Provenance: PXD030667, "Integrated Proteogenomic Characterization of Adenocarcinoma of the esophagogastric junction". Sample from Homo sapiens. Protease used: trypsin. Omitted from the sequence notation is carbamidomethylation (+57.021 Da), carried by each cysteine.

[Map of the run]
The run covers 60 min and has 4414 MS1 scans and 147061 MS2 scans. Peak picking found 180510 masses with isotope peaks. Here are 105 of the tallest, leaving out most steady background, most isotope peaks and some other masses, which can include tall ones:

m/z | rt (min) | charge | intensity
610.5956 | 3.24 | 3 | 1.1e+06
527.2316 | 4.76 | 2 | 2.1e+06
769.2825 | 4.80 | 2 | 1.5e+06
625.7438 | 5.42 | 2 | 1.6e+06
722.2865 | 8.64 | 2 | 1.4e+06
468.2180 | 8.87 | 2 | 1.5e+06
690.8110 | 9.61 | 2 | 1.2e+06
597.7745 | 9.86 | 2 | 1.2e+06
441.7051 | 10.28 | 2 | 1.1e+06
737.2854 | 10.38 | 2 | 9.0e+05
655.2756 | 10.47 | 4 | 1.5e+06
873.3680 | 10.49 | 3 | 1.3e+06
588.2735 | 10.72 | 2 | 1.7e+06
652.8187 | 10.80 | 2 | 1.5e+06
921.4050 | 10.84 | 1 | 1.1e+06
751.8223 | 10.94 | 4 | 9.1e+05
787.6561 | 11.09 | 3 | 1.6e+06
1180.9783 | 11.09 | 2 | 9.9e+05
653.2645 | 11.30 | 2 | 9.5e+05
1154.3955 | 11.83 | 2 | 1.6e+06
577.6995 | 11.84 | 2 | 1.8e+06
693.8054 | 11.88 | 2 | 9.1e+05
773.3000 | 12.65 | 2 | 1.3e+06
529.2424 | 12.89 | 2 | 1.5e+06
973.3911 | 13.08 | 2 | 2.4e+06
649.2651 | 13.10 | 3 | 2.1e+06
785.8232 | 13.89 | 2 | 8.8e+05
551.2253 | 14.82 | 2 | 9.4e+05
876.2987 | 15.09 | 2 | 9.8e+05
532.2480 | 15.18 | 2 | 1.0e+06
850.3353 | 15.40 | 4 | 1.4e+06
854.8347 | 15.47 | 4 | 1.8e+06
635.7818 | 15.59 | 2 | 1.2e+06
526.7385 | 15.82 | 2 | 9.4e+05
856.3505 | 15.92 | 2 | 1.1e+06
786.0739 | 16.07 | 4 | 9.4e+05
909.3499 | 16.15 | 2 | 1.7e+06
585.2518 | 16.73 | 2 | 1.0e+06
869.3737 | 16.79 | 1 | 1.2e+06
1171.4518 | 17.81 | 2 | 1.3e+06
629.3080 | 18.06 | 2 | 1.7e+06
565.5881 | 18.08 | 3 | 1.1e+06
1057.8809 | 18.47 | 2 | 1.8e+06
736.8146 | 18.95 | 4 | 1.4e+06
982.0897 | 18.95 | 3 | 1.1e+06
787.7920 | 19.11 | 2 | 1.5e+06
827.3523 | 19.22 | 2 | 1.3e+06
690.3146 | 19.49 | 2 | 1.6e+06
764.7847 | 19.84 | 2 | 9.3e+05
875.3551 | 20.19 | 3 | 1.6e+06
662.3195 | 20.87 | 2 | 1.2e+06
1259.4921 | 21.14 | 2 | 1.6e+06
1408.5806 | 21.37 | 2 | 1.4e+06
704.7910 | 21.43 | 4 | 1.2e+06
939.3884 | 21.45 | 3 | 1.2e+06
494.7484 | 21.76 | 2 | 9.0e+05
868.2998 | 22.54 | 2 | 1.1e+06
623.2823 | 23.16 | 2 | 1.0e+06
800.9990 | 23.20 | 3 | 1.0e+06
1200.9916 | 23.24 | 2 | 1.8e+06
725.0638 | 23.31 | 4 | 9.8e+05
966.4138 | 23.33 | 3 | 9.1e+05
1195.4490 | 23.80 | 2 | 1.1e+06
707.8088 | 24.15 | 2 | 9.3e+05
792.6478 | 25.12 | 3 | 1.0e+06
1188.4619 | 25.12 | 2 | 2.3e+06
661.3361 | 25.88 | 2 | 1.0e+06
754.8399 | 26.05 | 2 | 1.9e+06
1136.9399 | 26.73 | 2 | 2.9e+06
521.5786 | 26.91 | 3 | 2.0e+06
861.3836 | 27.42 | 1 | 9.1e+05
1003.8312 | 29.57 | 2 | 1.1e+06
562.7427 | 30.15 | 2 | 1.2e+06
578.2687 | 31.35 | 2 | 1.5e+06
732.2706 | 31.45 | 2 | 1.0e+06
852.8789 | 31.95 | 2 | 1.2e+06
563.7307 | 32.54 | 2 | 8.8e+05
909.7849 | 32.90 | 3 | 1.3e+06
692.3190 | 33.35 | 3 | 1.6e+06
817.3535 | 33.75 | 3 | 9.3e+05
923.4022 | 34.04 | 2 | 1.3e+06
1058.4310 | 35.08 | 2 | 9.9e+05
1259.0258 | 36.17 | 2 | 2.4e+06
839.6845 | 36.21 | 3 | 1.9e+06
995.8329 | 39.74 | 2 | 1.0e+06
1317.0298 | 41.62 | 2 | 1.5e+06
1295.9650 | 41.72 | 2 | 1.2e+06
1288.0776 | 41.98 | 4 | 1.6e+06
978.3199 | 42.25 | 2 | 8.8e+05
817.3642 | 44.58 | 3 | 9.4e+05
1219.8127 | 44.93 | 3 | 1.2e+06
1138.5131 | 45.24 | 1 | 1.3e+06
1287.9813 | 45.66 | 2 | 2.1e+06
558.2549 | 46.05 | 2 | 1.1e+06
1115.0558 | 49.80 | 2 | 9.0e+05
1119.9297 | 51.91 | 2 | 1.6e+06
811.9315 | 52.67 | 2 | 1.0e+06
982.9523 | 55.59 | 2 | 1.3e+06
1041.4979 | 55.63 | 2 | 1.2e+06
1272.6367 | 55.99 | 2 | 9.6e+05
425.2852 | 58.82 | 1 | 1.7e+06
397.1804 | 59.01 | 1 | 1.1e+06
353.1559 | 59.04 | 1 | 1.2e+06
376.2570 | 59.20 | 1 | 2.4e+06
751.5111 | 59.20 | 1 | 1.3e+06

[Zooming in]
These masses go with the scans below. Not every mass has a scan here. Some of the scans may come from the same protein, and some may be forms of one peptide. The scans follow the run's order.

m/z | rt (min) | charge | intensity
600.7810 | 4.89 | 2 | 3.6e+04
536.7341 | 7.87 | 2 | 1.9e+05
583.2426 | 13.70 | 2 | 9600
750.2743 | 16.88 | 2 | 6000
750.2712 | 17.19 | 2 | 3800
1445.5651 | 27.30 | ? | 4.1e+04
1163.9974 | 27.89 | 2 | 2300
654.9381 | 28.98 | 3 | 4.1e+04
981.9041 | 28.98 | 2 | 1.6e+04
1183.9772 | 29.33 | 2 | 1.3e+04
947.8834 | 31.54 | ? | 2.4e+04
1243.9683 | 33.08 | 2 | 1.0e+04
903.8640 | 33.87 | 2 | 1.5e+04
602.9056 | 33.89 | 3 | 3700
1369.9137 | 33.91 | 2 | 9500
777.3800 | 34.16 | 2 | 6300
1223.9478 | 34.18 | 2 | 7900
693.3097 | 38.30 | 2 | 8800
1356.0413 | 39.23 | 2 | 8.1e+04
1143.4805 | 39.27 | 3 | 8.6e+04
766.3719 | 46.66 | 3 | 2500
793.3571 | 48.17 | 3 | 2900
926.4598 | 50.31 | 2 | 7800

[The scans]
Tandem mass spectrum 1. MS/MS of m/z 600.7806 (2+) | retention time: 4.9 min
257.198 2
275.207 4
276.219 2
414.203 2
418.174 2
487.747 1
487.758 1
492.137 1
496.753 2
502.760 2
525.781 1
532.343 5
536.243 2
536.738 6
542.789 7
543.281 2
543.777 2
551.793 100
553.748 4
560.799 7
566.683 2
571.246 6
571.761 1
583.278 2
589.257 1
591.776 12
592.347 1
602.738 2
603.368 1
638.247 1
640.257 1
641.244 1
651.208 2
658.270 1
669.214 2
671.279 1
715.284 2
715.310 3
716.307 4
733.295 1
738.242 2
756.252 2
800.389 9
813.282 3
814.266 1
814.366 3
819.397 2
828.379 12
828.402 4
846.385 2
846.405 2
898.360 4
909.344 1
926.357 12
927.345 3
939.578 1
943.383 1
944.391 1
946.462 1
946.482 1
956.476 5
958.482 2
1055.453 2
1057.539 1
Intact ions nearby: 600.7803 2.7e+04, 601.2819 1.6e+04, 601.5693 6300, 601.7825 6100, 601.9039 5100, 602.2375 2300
Putative peptide: RTES[+79.9663]DSGLKK
Est. probability: 0.90
Alternatives: RT[+79.9663]ESDSGLKK (0.05)
Labelled peaks (top candidate):
parent-H3PO4++	551.793
b8-H3PO4	828.379
parent-H2O++	591.776
b8	926.357
b5-H3PO4	571.246
y5	532.343
b9-H3PO4	956.476
a8	898.360
y2	275.207
y7	814.366
b6-H2O	738.242
y2-H2O	257.198
b6	756.252
b5-H2O	651.208
b6-H3PO4	658.270
y9-H3PO4	946.482

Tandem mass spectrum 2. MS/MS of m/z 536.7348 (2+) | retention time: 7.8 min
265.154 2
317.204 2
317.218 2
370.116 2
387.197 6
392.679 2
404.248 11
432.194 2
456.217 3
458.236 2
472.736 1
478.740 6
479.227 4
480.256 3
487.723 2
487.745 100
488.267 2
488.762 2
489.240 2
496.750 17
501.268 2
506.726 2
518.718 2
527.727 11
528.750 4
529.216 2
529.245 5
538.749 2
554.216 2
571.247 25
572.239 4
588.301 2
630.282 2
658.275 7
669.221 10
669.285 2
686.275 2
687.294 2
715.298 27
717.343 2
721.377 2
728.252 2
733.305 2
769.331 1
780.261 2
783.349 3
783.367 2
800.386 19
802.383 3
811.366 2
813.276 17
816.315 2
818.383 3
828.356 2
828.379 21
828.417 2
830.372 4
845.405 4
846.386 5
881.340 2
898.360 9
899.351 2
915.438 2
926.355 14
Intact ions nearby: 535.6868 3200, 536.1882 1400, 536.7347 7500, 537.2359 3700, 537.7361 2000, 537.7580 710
Relative to scan 1, this peptide measures about 128.09 Da lighter. Shared peaks include that scan's b8. Moved by the same mass: scan 1's y5 to 404.248 (y4 here), y7 to 686.275 (y6 here).
Putative peptide: RTES[+79.9663]DSGLK
Est. probability: 0.99
Labelled peaks:
parent-H3PO4++	487.745
b7-H3PO4	715.298
b5-H3PO4	571.247
b8-H3PO4	828.379
b7	813.276
b8	926.355
parent-H2O++	527.727
y4	404.248
b5	669.221
y8-H2O	898.360
b6-H3PO4	658.275
b3	387.197
y8-H3PO4	818.383
b4-H3PO4	456.217
y6	686.275
b6-NH3++	370.116
y6-H3PO4	588.301
y5-H2O	501.268
y7-H3PO4	717.343
y3	317.218

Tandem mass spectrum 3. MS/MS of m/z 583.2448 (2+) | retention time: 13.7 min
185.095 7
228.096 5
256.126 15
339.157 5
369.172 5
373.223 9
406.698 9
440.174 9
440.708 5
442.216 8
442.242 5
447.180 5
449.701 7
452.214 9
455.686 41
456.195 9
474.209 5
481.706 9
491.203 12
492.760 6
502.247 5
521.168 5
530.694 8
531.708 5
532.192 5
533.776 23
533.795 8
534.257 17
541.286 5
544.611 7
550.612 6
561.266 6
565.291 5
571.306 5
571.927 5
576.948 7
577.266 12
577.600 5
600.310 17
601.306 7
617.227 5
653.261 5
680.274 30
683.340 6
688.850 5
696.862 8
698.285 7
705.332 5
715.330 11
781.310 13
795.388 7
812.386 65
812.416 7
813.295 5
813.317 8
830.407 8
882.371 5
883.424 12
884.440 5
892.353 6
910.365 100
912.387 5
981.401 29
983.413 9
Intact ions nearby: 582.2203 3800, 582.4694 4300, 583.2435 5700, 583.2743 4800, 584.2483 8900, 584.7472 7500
Putative peptide: SPAPDSAS[+79.9663]PTR
Est. probability: 0.95
Labelled peaks:
y8	910.365
y8-H3PO4	812.386
y8++	455.686
y6-H2O	680.274
y9	981.401
y6-H3PO4	600.310
parent-H3PO4++	534.257
b3	256.126
y9-H3PO4	883.424
y9++	491.203
y7-H3PO4	715.330
y3	373.223
y8-H3PO4++	406.698
y7	813.317
y9-H3PO4++	442.216
b2	185.095
y6	698.285
y8-H2O	892.353
y4-H3PO4	442.242

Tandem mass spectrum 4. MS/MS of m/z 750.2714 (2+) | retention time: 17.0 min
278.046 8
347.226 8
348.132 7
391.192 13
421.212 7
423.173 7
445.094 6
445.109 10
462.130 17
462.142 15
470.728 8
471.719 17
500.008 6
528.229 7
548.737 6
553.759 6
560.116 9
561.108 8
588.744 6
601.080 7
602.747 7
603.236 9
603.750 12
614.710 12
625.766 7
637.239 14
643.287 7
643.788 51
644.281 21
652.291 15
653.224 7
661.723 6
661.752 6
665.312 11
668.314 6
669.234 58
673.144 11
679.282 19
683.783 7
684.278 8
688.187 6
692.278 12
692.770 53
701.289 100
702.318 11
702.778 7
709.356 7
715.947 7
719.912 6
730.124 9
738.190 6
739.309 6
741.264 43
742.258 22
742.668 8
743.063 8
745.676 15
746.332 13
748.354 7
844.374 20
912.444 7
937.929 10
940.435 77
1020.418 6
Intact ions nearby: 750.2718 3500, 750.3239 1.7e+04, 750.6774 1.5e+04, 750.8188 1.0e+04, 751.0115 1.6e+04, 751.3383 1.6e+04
Putative peptide: QS[+79.9663]PS[+79.9663]PPPEEESR
Est. probability: 0.90
Labelled peaks:
parent-H3PO4++	701.289
y8	940.435
parent-H2O++	741.264
b4-H3PO4	462.142
y3	391.192
y6	746.332
b4	560.116
y8++	470.728
y10++	602.747
y10-H3PO4++	553.759

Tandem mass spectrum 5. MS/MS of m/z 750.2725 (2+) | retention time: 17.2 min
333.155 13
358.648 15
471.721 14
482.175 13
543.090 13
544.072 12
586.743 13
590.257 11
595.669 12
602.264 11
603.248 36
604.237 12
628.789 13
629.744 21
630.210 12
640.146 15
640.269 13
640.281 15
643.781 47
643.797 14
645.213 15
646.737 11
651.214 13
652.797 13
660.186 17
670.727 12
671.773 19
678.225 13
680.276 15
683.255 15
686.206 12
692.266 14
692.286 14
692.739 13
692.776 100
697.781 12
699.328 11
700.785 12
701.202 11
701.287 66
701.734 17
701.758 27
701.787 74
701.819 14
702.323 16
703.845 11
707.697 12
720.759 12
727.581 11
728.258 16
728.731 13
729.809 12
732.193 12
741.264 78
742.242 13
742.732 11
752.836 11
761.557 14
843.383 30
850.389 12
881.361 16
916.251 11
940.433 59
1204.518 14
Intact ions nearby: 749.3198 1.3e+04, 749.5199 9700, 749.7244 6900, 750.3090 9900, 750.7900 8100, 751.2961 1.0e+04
Putative peptide: QS[+79.9663]PS[+79.9663]PPPEEESR
Est. probability: 0.60
Labelled peaks:
parent-H2O++	741.264
parent-H3PO4++ 13C	701.787
parent-H3PO4++	701.287
y8	940.433
y7	843.383
b5-NH3	640.146
b4-NH3	543.090

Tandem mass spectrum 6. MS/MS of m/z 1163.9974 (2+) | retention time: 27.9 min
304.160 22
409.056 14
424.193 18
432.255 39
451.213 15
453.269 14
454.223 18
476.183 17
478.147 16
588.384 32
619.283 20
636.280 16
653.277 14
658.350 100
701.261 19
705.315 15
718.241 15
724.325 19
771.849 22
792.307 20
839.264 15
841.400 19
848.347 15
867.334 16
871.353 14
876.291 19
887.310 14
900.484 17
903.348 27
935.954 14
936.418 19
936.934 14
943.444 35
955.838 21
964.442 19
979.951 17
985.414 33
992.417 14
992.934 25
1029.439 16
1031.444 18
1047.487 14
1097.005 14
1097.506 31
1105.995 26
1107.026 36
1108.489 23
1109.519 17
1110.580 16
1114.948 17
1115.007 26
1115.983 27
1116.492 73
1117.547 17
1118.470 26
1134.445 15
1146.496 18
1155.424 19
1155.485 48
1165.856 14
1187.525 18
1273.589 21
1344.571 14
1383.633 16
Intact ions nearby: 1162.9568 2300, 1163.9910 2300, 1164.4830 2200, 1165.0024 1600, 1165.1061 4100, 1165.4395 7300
Putative peptide: EPLENSASESS[+79.9663]DTELPEKER
Est. probability: 0.25
Alternatives: EPLENSASESSDT[+79.9663]ELPEKER (0.15); EPLENSASES[+79.9663]SDTELPEKER (0.10); EPLENSAS[+79.9663]ESSDTELPEKER (0.10)
Labelled peaks (top candidate):
y5	658.350
parent-NH3++	1155.485
y3	432.255
y17-H2O++	985.414
parent-H3PO4++	1115.007
y2	304.160
b7-NH3	724.325
y7	900.484
b4-H2O	451.213
b6-NH3	653.277

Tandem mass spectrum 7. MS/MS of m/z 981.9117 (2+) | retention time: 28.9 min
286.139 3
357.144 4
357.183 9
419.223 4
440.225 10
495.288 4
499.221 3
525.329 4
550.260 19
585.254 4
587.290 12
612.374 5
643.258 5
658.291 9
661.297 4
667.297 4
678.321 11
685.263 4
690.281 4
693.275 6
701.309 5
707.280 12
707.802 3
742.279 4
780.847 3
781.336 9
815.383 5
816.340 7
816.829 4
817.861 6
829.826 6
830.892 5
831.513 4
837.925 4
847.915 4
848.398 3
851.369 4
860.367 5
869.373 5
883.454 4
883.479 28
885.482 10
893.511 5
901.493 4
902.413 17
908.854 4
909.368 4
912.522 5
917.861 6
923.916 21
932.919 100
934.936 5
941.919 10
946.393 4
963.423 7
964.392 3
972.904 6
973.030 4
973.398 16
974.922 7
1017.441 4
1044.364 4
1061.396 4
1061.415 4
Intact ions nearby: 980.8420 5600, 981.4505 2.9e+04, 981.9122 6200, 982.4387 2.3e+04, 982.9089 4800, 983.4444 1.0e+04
Putative peptide: RAET[+79.9663]FGGFDSHQMNASK
Est. probability: 0.99
Labelled peaks:
parent-H3PO4++	932.919
y5	550.260
y8	902.413
parent-NH3++	973.398
b5-H3PO4	587.290
b12++	707.280
y6	678.321
b4-H3PO4	440.225
b12-H3PO4++	658.291
b3	357.183
b9-H3PO4	963.423
b15-H3PO4++	816.340
b14++	829.826
parent-H2O++	972.904
y7	815.383
b11++	643.258
b6	742.279
b16++	908.854
y9	1017.441
y4	419.223
y6-NH3	661.297
b5	685.263
b9	1061.415
b8	946.393
b9-NH3	1044.364
b14-H3PO4++	780.847
b8-H3PO4	848.398

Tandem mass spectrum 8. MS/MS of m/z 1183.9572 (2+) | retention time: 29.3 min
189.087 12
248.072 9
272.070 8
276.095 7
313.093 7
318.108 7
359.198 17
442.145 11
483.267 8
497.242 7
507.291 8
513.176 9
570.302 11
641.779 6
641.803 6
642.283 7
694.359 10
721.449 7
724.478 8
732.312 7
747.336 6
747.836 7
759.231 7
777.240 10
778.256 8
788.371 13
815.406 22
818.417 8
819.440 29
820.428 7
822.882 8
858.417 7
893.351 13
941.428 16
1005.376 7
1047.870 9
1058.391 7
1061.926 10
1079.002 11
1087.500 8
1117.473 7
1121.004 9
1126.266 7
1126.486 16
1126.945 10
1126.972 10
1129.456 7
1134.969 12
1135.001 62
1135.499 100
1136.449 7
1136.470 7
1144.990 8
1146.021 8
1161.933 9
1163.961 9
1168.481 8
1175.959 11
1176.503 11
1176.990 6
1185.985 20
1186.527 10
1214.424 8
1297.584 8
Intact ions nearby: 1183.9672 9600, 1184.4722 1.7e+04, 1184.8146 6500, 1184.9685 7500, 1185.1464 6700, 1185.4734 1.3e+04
Putative peptide: DMAECST[+79.9663]PLPEDCSPTHSPR
Est. probability: 0.65
Alternatives: DMAECS[+79.9663]TPLPEDCSPTHSPR (0.25)
Labelled peaks (top candidate):
y3	359.198
y8	941.428
y14-H3PO4++	788.371
parent-H3PO4++	1134.969
b7-H3PO4	777.240
y6	694.359
y10-NH3	1168.481
y11++ 13C	642.283
b3	318.108
y11++	641.779

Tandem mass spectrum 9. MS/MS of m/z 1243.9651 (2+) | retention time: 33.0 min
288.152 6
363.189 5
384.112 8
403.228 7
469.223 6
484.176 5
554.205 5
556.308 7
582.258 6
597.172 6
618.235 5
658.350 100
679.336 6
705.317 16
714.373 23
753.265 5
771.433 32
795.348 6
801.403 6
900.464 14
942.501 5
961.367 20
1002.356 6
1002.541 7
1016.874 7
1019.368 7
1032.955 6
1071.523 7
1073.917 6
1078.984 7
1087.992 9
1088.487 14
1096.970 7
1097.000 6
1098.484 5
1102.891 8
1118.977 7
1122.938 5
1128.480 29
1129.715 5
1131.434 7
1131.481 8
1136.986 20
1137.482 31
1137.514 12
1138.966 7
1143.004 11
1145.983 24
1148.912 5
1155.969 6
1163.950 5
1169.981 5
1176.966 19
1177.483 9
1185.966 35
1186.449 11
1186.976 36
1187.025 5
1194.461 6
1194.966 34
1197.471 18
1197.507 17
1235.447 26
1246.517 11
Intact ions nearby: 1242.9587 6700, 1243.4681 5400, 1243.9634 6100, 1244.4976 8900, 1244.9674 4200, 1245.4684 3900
Putative peptide: EPLENS[+79.9663]AS[+79.9663]ESS[+79.9663]DTELPEKER
Est. probability: 0.15
Alternatives: EPLENS[+79.9663]ASES[+79.9663]S[+79.9663]DTELPEKER (0.10); EPLENSAS[+79.9663]ES[+79.9663]S[+79.9663]DTELPEKER (0.10); EPLENSAS[+79.9663]ESS[+79.9663]DT[+79.9663]ELPEKER (0.05)
Labelled peaks (top candidate):
y5	658.350
parent-H3PO4++	1194.966
y6	771.433
parent-NH3++	1235.447
y7	900.464
b9-H3PO4	1019.368
b4	469.223

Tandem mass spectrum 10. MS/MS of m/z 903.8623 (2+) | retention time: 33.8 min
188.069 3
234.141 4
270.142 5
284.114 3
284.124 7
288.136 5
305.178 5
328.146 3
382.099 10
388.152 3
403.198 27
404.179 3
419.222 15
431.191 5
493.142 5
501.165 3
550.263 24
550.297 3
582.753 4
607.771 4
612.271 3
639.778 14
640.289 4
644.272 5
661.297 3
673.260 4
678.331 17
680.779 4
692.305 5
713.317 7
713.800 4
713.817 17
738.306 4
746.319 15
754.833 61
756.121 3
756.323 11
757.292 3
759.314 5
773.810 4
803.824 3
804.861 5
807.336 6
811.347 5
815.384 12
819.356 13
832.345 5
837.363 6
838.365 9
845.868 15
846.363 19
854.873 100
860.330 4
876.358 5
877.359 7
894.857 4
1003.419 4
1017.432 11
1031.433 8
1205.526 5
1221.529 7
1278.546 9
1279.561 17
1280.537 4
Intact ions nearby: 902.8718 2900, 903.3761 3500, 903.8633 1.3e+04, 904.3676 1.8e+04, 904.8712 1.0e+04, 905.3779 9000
Compared with scan 7, this peptide measures about 156.10 Da lighter. The peaks in common include that scan's y4, y5, y6, y7 and y9.
Putative peptide: AET[+79.9663]FGGFDSHQMNASK
Est. probability: 0.99
Labelled peaks:
parent-H3PO4++	854.873
y14-H3PO4++	754.833
y5	550.263
y6	678.331
y4	419.222
y12++	639.778
y15-H3PO4++	819.356
y7	815.384
y9	1017.432
b3	382.099
y12	1278.546
b10-H3PO4	1031.433
b3-H3PO4	284.124
y13++	713.317
y11	1221.529
b8-H3PO4	807.336
b4-H3PO4	431.191
y3	305.178
b7-H3PO4	692.305
y2	234.141
y10++	582.753
b14-H3PO4++	738.306
parent-H2O++	894.857
y14++	803.824
y6-NH3	661.297

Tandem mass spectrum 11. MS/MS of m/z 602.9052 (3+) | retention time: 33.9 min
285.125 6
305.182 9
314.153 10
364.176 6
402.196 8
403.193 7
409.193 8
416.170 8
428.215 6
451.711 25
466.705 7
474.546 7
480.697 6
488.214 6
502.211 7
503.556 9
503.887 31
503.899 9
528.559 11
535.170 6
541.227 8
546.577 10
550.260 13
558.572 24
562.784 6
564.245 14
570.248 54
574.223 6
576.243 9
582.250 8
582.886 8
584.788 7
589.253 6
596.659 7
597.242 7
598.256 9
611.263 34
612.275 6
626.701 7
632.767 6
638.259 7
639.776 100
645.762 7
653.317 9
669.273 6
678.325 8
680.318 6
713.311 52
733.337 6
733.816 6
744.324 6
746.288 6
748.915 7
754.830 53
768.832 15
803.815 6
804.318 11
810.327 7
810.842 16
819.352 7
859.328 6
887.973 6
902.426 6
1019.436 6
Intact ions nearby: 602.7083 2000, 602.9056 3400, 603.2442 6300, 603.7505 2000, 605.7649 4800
Same neutral mass as scan 10, at another charge and at about the same time. Shared peaks include scan 10's y3, y5, y6, y12++, y13++ and y14++.
Putative peptide: AET[+79.9663]FGGFDSHQMNASK
Est. probability: 0.99
Labelled peaks:
y12++	639.776
parent-H3PO4+++	570.248
y14-H3PO4++	754.830
y13++	713.311
y11++	611.263
y8++	451.711
y5	550.260
y14++ 13C	804.318
y3	305.182
y4-NH3	402.196
y6	678.325
parent-NH3+++	597.242
y15-H3PO4++	819.352
b12-H3PO4++	645.762
y14++	803.815
y8	902.426
b5-H3PO4	488.214
y15-H2O++	859.328

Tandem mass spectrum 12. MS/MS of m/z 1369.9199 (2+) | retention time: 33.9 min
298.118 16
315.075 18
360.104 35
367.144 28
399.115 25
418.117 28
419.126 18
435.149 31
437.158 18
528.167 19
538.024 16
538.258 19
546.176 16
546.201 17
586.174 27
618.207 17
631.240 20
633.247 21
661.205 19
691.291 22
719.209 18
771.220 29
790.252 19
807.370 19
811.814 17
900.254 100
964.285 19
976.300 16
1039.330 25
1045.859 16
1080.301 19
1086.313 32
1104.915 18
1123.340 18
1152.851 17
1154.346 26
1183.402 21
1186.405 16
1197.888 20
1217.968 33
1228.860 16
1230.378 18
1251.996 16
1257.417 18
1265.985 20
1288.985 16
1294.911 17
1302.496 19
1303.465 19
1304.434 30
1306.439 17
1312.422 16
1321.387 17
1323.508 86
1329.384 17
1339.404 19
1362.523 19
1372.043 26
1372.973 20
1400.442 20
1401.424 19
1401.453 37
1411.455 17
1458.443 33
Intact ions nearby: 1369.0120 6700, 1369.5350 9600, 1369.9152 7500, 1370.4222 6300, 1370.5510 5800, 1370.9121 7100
Putative peptide: AIHS[+79.9663]S[+79.9663]DEGEDQAGDEDEDDEWDD
Est. probability: 0.90
Labelled peaks:
b7	900.254
DED internal	360.104
b9	1086.313
y3	435.149
b6	771.220
b19-H3PO4++	1039.330
b12	1400.442
y5-H2O	661.205
b17-H2O++	964.285
y11	1339.404
b11	1329.384
b20++	1152.851
y11-H2O	1321.387
y4-H2O	546.176
y21-H3PO4++	1228.860

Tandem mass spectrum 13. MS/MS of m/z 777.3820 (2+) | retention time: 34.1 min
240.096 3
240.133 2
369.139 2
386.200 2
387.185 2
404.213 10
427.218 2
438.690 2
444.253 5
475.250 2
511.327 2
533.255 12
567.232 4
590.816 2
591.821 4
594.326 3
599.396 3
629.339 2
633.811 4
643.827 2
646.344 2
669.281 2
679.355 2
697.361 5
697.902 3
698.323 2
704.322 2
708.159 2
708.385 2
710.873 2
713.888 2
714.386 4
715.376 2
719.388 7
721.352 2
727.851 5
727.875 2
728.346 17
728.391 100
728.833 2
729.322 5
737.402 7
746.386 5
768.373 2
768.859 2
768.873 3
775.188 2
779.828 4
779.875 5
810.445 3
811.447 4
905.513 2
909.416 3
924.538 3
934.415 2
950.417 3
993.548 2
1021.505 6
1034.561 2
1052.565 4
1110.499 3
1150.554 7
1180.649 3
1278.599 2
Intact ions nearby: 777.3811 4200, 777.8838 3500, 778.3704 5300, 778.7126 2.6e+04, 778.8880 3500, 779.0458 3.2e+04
Putative peptide: SLSRPSS[+79.9663]LIEQEK
Est. probability: 0.65
Alternatives: SLSRPS[+79.9663]SLIEQEK (0.35)
Labelled peaks (top candidate):
parent-H3PO4++	728.391
y4	533.255
y3	404.213
b10	1150.554
b9	1021.505
b7-H3PO4	697.361
b4	444.253
b10-H3PO4	1052.565
y10++	633.811
b11-H3PO4	1180.649
y9	1110.499
b8-H3PO4	810.445
parent-NH3++	768.873
y5	646.344
y3-H2O	386.200
y3-NH3	387.185
b11	1278.599
b11-H3PO4++	590.816
parent-H2O++	768.373
b12++	704.322

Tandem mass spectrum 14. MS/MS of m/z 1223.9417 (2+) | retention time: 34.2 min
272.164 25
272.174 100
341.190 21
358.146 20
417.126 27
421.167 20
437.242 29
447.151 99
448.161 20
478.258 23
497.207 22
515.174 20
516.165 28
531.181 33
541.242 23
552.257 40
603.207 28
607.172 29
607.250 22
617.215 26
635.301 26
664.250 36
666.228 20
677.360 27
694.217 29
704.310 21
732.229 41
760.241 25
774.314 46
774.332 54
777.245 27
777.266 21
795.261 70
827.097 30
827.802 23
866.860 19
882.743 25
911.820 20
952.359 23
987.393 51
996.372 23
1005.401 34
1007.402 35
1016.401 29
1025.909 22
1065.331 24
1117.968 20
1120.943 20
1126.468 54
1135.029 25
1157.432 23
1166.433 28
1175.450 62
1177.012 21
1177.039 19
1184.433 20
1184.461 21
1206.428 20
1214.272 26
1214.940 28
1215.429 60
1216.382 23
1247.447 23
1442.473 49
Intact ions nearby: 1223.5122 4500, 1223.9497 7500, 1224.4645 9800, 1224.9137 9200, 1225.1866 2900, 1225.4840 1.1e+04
Putative peptide: DMAECSTPLPEDCS[+79.9663]PTHS[+79.9663]PR
Est. probability: 0.98
Labelled peaks:
y2	272.174
b4	447.151
b7	795.261
parent-NH3++	1215.429
y6	774.332
b9-H2O	987.393
y11	1442.473
b9	1005.401
b6	694.217
PLPE internal	437.242
y17-H3PO4++	1016.401
parent-H2O++	1214.940
y19++	1166.433
b7-H2O	777.245
y19-H2O++	1157.432
y9	1216.382
y4-H3PO4	478.258
y10-H3PO4	1247.447
y3-H3PO4	341.190
y3-H2O	421.167

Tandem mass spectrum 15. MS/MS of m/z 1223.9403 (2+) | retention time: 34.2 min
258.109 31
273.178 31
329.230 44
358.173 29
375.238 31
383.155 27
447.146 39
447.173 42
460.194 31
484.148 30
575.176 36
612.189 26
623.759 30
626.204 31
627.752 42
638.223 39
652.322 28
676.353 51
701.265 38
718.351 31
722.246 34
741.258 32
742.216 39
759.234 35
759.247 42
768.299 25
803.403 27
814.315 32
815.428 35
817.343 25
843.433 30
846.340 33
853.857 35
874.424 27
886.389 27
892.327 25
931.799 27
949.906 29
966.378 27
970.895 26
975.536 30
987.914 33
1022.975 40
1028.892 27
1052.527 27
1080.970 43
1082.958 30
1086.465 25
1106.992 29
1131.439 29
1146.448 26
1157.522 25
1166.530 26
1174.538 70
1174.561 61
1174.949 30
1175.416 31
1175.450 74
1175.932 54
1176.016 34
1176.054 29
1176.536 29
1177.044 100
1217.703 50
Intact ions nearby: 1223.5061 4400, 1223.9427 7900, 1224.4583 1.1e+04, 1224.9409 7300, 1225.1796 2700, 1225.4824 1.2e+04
Putative peptide: DMAECSTPLPEDCS[+79.9663]PTHS[+79.9663]PR
Est. probability: 0.40
Alternatives: DMAECSTPLPEDCS[+79.9663]PT[+79.9663]HSPR (0.15)
Labelled peaks (top candidate):
parent-H3PO4++ 13C	1175.450
y6-H3PO4	676.353
b4	447.146
parent-H3PO4++	1174.949
b8	892.327

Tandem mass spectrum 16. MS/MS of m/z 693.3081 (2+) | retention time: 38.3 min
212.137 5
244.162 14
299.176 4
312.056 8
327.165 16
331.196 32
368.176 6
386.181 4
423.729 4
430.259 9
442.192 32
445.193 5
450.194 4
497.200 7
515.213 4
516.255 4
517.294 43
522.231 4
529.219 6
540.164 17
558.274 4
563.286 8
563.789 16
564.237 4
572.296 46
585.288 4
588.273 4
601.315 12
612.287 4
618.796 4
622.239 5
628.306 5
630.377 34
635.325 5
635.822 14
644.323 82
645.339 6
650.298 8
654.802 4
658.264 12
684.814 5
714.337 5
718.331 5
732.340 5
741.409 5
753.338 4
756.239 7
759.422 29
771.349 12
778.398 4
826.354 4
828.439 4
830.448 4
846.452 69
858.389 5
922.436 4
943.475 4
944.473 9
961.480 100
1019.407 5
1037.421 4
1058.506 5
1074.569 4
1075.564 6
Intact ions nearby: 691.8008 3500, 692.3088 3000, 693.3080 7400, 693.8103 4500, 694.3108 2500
Putative peptide: SGS[+79.9663]LDSELSVSPK
Est. probability: 0.90
Alternatives: S[+79.9663]GSLDSELSVSPK (0.10)
Labelled peaks (top candidate):
y9	961.480
parent-H3PO4++	644.323
y8	846.452
y11-H3PO4++	572.296
y5	517.294
y6	630.377
b5-H3PO4	442.192
y3	331.196
y7	759.422
b5	540.164
b4-H3PO4	327.165
y2	244.162
b8-H3PO4	771.349
b7-H3PO4	658.264
y4	430.259
b3	312.056
b7	756.239
b6-H3PO4	529.219
y7-H2O	741.409
b9-H3PO4	858.389
LDSE internal	445.193
y9-H2O	943.475
y8-H2O	828.439
y8++	423.729
b10-H2O	1037.421
y11-H2O++	612.287
y10	1074.569

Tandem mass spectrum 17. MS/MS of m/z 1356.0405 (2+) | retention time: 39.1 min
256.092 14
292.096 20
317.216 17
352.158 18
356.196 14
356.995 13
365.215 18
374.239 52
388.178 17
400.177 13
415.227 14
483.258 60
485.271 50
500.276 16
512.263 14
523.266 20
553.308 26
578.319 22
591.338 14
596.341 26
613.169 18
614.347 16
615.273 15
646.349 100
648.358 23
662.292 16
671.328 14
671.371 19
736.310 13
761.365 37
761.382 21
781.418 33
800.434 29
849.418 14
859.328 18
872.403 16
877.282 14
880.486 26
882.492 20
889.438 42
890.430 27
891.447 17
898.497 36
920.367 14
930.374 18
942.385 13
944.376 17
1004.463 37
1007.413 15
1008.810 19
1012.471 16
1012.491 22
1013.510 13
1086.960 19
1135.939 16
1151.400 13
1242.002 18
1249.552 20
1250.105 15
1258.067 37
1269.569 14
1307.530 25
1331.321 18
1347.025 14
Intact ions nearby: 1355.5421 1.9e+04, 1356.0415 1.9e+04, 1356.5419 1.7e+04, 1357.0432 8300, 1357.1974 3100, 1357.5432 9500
Putative peptide: not identified

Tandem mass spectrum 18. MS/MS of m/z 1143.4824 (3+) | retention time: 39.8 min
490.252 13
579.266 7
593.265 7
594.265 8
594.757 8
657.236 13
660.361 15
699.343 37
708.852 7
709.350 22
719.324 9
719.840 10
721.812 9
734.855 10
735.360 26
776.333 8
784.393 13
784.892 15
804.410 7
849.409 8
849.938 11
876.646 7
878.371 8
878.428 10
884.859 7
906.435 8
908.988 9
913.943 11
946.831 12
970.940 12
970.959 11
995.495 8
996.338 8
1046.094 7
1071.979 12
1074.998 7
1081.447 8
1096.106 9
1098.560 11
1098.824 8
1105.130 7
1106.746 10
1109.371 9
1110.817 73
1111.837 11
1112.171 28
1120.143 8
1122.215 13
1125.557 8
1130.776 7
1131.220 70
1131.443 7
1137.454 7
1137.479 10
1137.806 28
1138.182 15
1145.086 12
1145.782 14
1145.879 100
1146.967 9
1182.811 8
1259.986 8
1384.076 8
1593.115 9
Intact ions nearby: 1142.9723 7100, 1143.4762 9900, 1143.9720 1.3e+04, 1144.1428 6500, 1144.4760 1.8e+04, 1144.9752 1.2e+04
Putative peptide: unidentified

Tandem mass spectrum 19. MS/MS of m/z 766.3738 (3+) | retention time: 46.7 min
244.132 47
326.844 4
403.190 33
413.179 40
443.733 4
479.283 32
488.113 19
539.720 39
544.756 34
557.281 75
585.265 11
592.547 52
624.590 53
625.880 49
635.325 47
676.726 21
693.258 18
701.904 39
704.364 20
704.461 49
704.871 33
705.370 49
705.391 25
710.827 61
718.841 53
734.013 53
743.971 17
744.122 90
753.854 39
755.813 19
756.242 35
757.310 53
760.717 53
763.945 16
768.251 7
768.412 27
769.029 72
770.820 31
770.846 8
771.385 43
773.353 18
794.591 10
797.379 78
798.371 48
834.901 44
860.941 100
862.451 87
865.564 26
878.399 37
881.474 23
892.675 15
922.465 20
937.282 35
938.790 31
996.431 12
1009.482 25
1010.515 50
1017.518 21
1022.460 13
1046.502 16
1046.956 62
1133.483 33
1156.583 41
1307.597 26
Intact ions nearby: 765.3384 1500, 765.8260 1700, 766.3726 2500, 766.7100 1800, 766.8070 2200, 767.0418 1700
Putative peptide: RPRS[+79.9663]PPSSPVFFASPSPTFR
Est. probability: 0.45
Alternatives: RPRSPPSS[+79.9663]PVFFASPSPTFR (0.40); RPRSPPS[+79.9663]SPVFFASPSPTFR (0.05)
Labelled peaks (top candidate):
y16++	860.941
y8	862.451
b14++	797.379
parent-NH3+++	760.717
b13-H3PO4++ 13C	705.370
y10	1156.583
b13++	753.854
b13-H3PO4++	704.871
b4-H3PO4	479.283
y6	704.364

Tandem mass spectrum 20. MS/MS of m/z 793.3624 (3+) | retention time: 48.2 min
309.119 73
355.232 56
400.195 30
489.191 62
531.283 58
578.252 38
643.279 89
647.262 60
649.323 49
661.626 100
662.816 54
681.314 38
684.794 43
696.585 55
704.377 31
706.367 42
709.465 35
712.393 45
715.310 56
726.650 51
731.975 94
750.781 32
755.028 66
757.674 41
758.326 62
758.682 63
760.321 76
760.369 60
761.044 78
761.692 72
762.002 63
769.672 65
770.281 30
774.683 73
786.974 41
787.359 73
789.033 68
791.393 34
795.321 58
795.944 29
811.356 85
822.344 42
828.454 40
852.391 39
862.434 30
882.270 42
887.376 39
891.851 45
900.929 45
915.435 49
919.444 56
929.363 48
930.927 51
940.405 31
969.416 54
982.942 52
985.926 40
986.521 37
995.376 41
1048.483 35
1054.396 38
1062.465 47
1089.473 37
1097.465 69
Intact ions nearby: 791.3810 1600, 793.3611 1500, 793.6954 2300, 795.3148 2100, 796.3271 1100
Putative peptide: RPRS[+79.9663]PPSS[+79.9663]PVFFASPSPTFR at M+1
Est. probability: 0.45
Alternatives: RPRSPPS[+79.9663]S[+79.9663]PVFFASPSPTFR at M+1 (0.15); RPRS[+79.9663]PPS[+79.9663]SPVFFASPSPTFR at M+1 (0.05)
Labelled peaks (top candidate):
parent-NH3+++	787.359
b12++	758.326
parent-H3PO4+++	760.369
b17-NH3++	969.416
y18++	1062.465
y16++	900.929
b11++	684.794
y15++	852.391
y7	791.393
y6	704.377
y8	862.434

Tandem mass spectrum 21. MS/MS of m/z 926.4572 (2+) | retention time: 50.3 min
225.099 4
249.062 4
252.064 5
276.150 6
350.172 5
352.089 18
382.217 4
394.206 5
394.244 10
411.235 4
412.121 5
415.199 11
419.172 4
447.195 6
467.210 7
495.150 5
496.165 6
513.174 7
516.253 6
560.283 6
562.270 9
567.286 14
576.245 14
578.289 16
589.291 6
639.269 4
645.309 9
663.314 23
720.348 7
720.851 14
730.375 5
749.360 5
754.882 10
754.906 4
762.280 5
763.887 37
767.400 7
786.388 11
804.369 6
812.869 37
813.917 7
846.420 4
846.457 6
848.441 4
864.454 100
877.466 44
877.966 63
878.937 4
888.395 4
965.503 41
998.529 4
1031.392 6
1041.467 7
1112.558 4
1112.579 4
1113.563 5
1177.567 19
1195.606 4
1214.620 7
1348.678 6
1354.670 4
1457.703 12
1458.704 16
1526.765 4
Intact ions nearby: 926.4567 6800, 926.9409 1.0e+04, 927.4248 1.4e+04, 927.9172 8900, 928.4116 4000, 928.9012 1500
Putative peptide: KVPSFT[+79.9663]FTPTVTYQR
Est. probability: 0.65
Alternatives: KVPS[+79.9663]FTFTPTVTYQR (0.30)
Labelled peaks (top candidate):
y7	864.454
parent-H3PO4++ 13C	877.966
parent-H3PO4++	877.466
y8	965.503
y13-H3PO4++	763.887
y13++	812.869
y4	567.286
b4-H2O	394.244
PSFT[+79.9663] internal	513.174
y6	767.400
y10-H3PO4	1195.606
y9	1112.579
y13-H3PO4	1526.765

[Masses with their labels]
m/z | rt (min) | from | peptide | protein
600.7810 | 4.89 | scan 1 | RTES[+79.9663]DSGLKK (site uncertain) | AKAP13
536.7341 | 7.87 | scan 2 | RTES[+79.9663]DSGLK | AKAP13
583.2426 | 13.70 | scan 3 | SPAPDSAS[+79.9663]PTR | TBX2
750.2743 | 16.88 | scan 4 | QS[+79.9663]PS[+79.9663]PPPEEESR | PDE4A (or a close relative)
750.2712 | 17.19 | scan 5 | QS[+79.9663]PS[+79.9663]PPPEEESR (uncertain) | PDE4A (or a close relative), if the peptide is right
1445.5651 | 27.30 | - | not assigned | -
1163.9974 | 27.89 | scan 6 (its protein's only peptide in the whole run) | EPLENSASESS[+79.9663]DTELPEKER (only a guess) | PITX1, if the peptide is right (rests on one peptide)
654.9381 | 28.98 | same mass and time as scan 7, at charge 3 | RAET[+79.9663]FGGFDSHQMNASK | AKAP13
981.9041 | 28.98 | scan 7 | RAET[+79.9663]FGGFDSHQMNASK | AKAP13
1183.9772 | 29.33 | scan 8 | DMAECST[+79.9663]PLPEDCSPTHSPR (site uncertain) | AKAP13
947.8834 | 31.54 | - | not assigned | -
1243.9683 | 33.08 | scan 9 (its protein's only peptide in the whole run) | EPLENS[+79.9663]AS[+79.9663]ESS[+79.9663]DTELPEKER (only a guess) | PITX1, if the peptide is right (rests on one peptide)
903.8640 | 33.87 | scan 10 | AET[+79.9663]FGGFDSHQMNASK | AKAP13
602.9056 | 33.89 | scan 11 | AET[+79.9663]FGGFDSHQMNASK | AKAP13
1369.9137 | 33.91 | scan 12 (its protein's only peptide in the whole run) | AIHS[+79.9663]S[+79.9663]DEGEDQAGDEDEDDEWDD | WAS (rests on one peptide)
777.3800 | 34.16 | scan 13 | SLSRPSS[+79.9663]LIEQEK (site uncertain) | AKAP13
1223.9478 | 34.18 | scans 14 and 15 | DMAECSTPLPEDCS[+79.9663]PTHS[+79.9663]PR | AKAP13
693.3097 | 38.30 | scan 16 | SGS[+79.9663]LDSELSVSPK (site uncertain) | AKAP13
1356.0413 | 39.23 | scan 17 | not assigned | -
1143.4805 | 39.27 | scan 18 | not assigned | -
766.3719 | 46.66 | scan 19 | RPRS[+79.9663]PPSSPVFFASPSPTFR (site uncertain) | PDE4A
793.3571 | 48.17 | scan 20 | RPRS[+79.9663]PPSS[+79.9663]PVFFASPSPTFR at M+1 (only a guess) | PDE4A, if the peptide is right
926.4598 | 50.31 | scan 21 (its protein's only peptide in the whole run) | KVPSFT[+79.9663]FTPTVTYQR (site uncertain) | ROBO1 (rests on one peptide)

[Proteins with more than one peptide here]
- Scans 1, 2, 7, 8, 10, 11, 13, 14 and 16: 7 peptides of A-kinase anchor protein 13 (AKAP13, Q12802). These scans cover residues 2385-2404, 2464-2480, 2495-2504, 2561-2573 and 2718-2730 of its 2813 residues. Scan 15 may belong here too.
- Scans 4 and 19: 2 peptides of Isoform 2 of 3',5'-cyclic-AMP phosphodiesterase 4A (PDE4A, P27815-2). These scans cover residues 41-60 and 659-670 of its 860 residues. 1 of the peptides could also come from a close relative. Scans 5 and 20 may belong here too.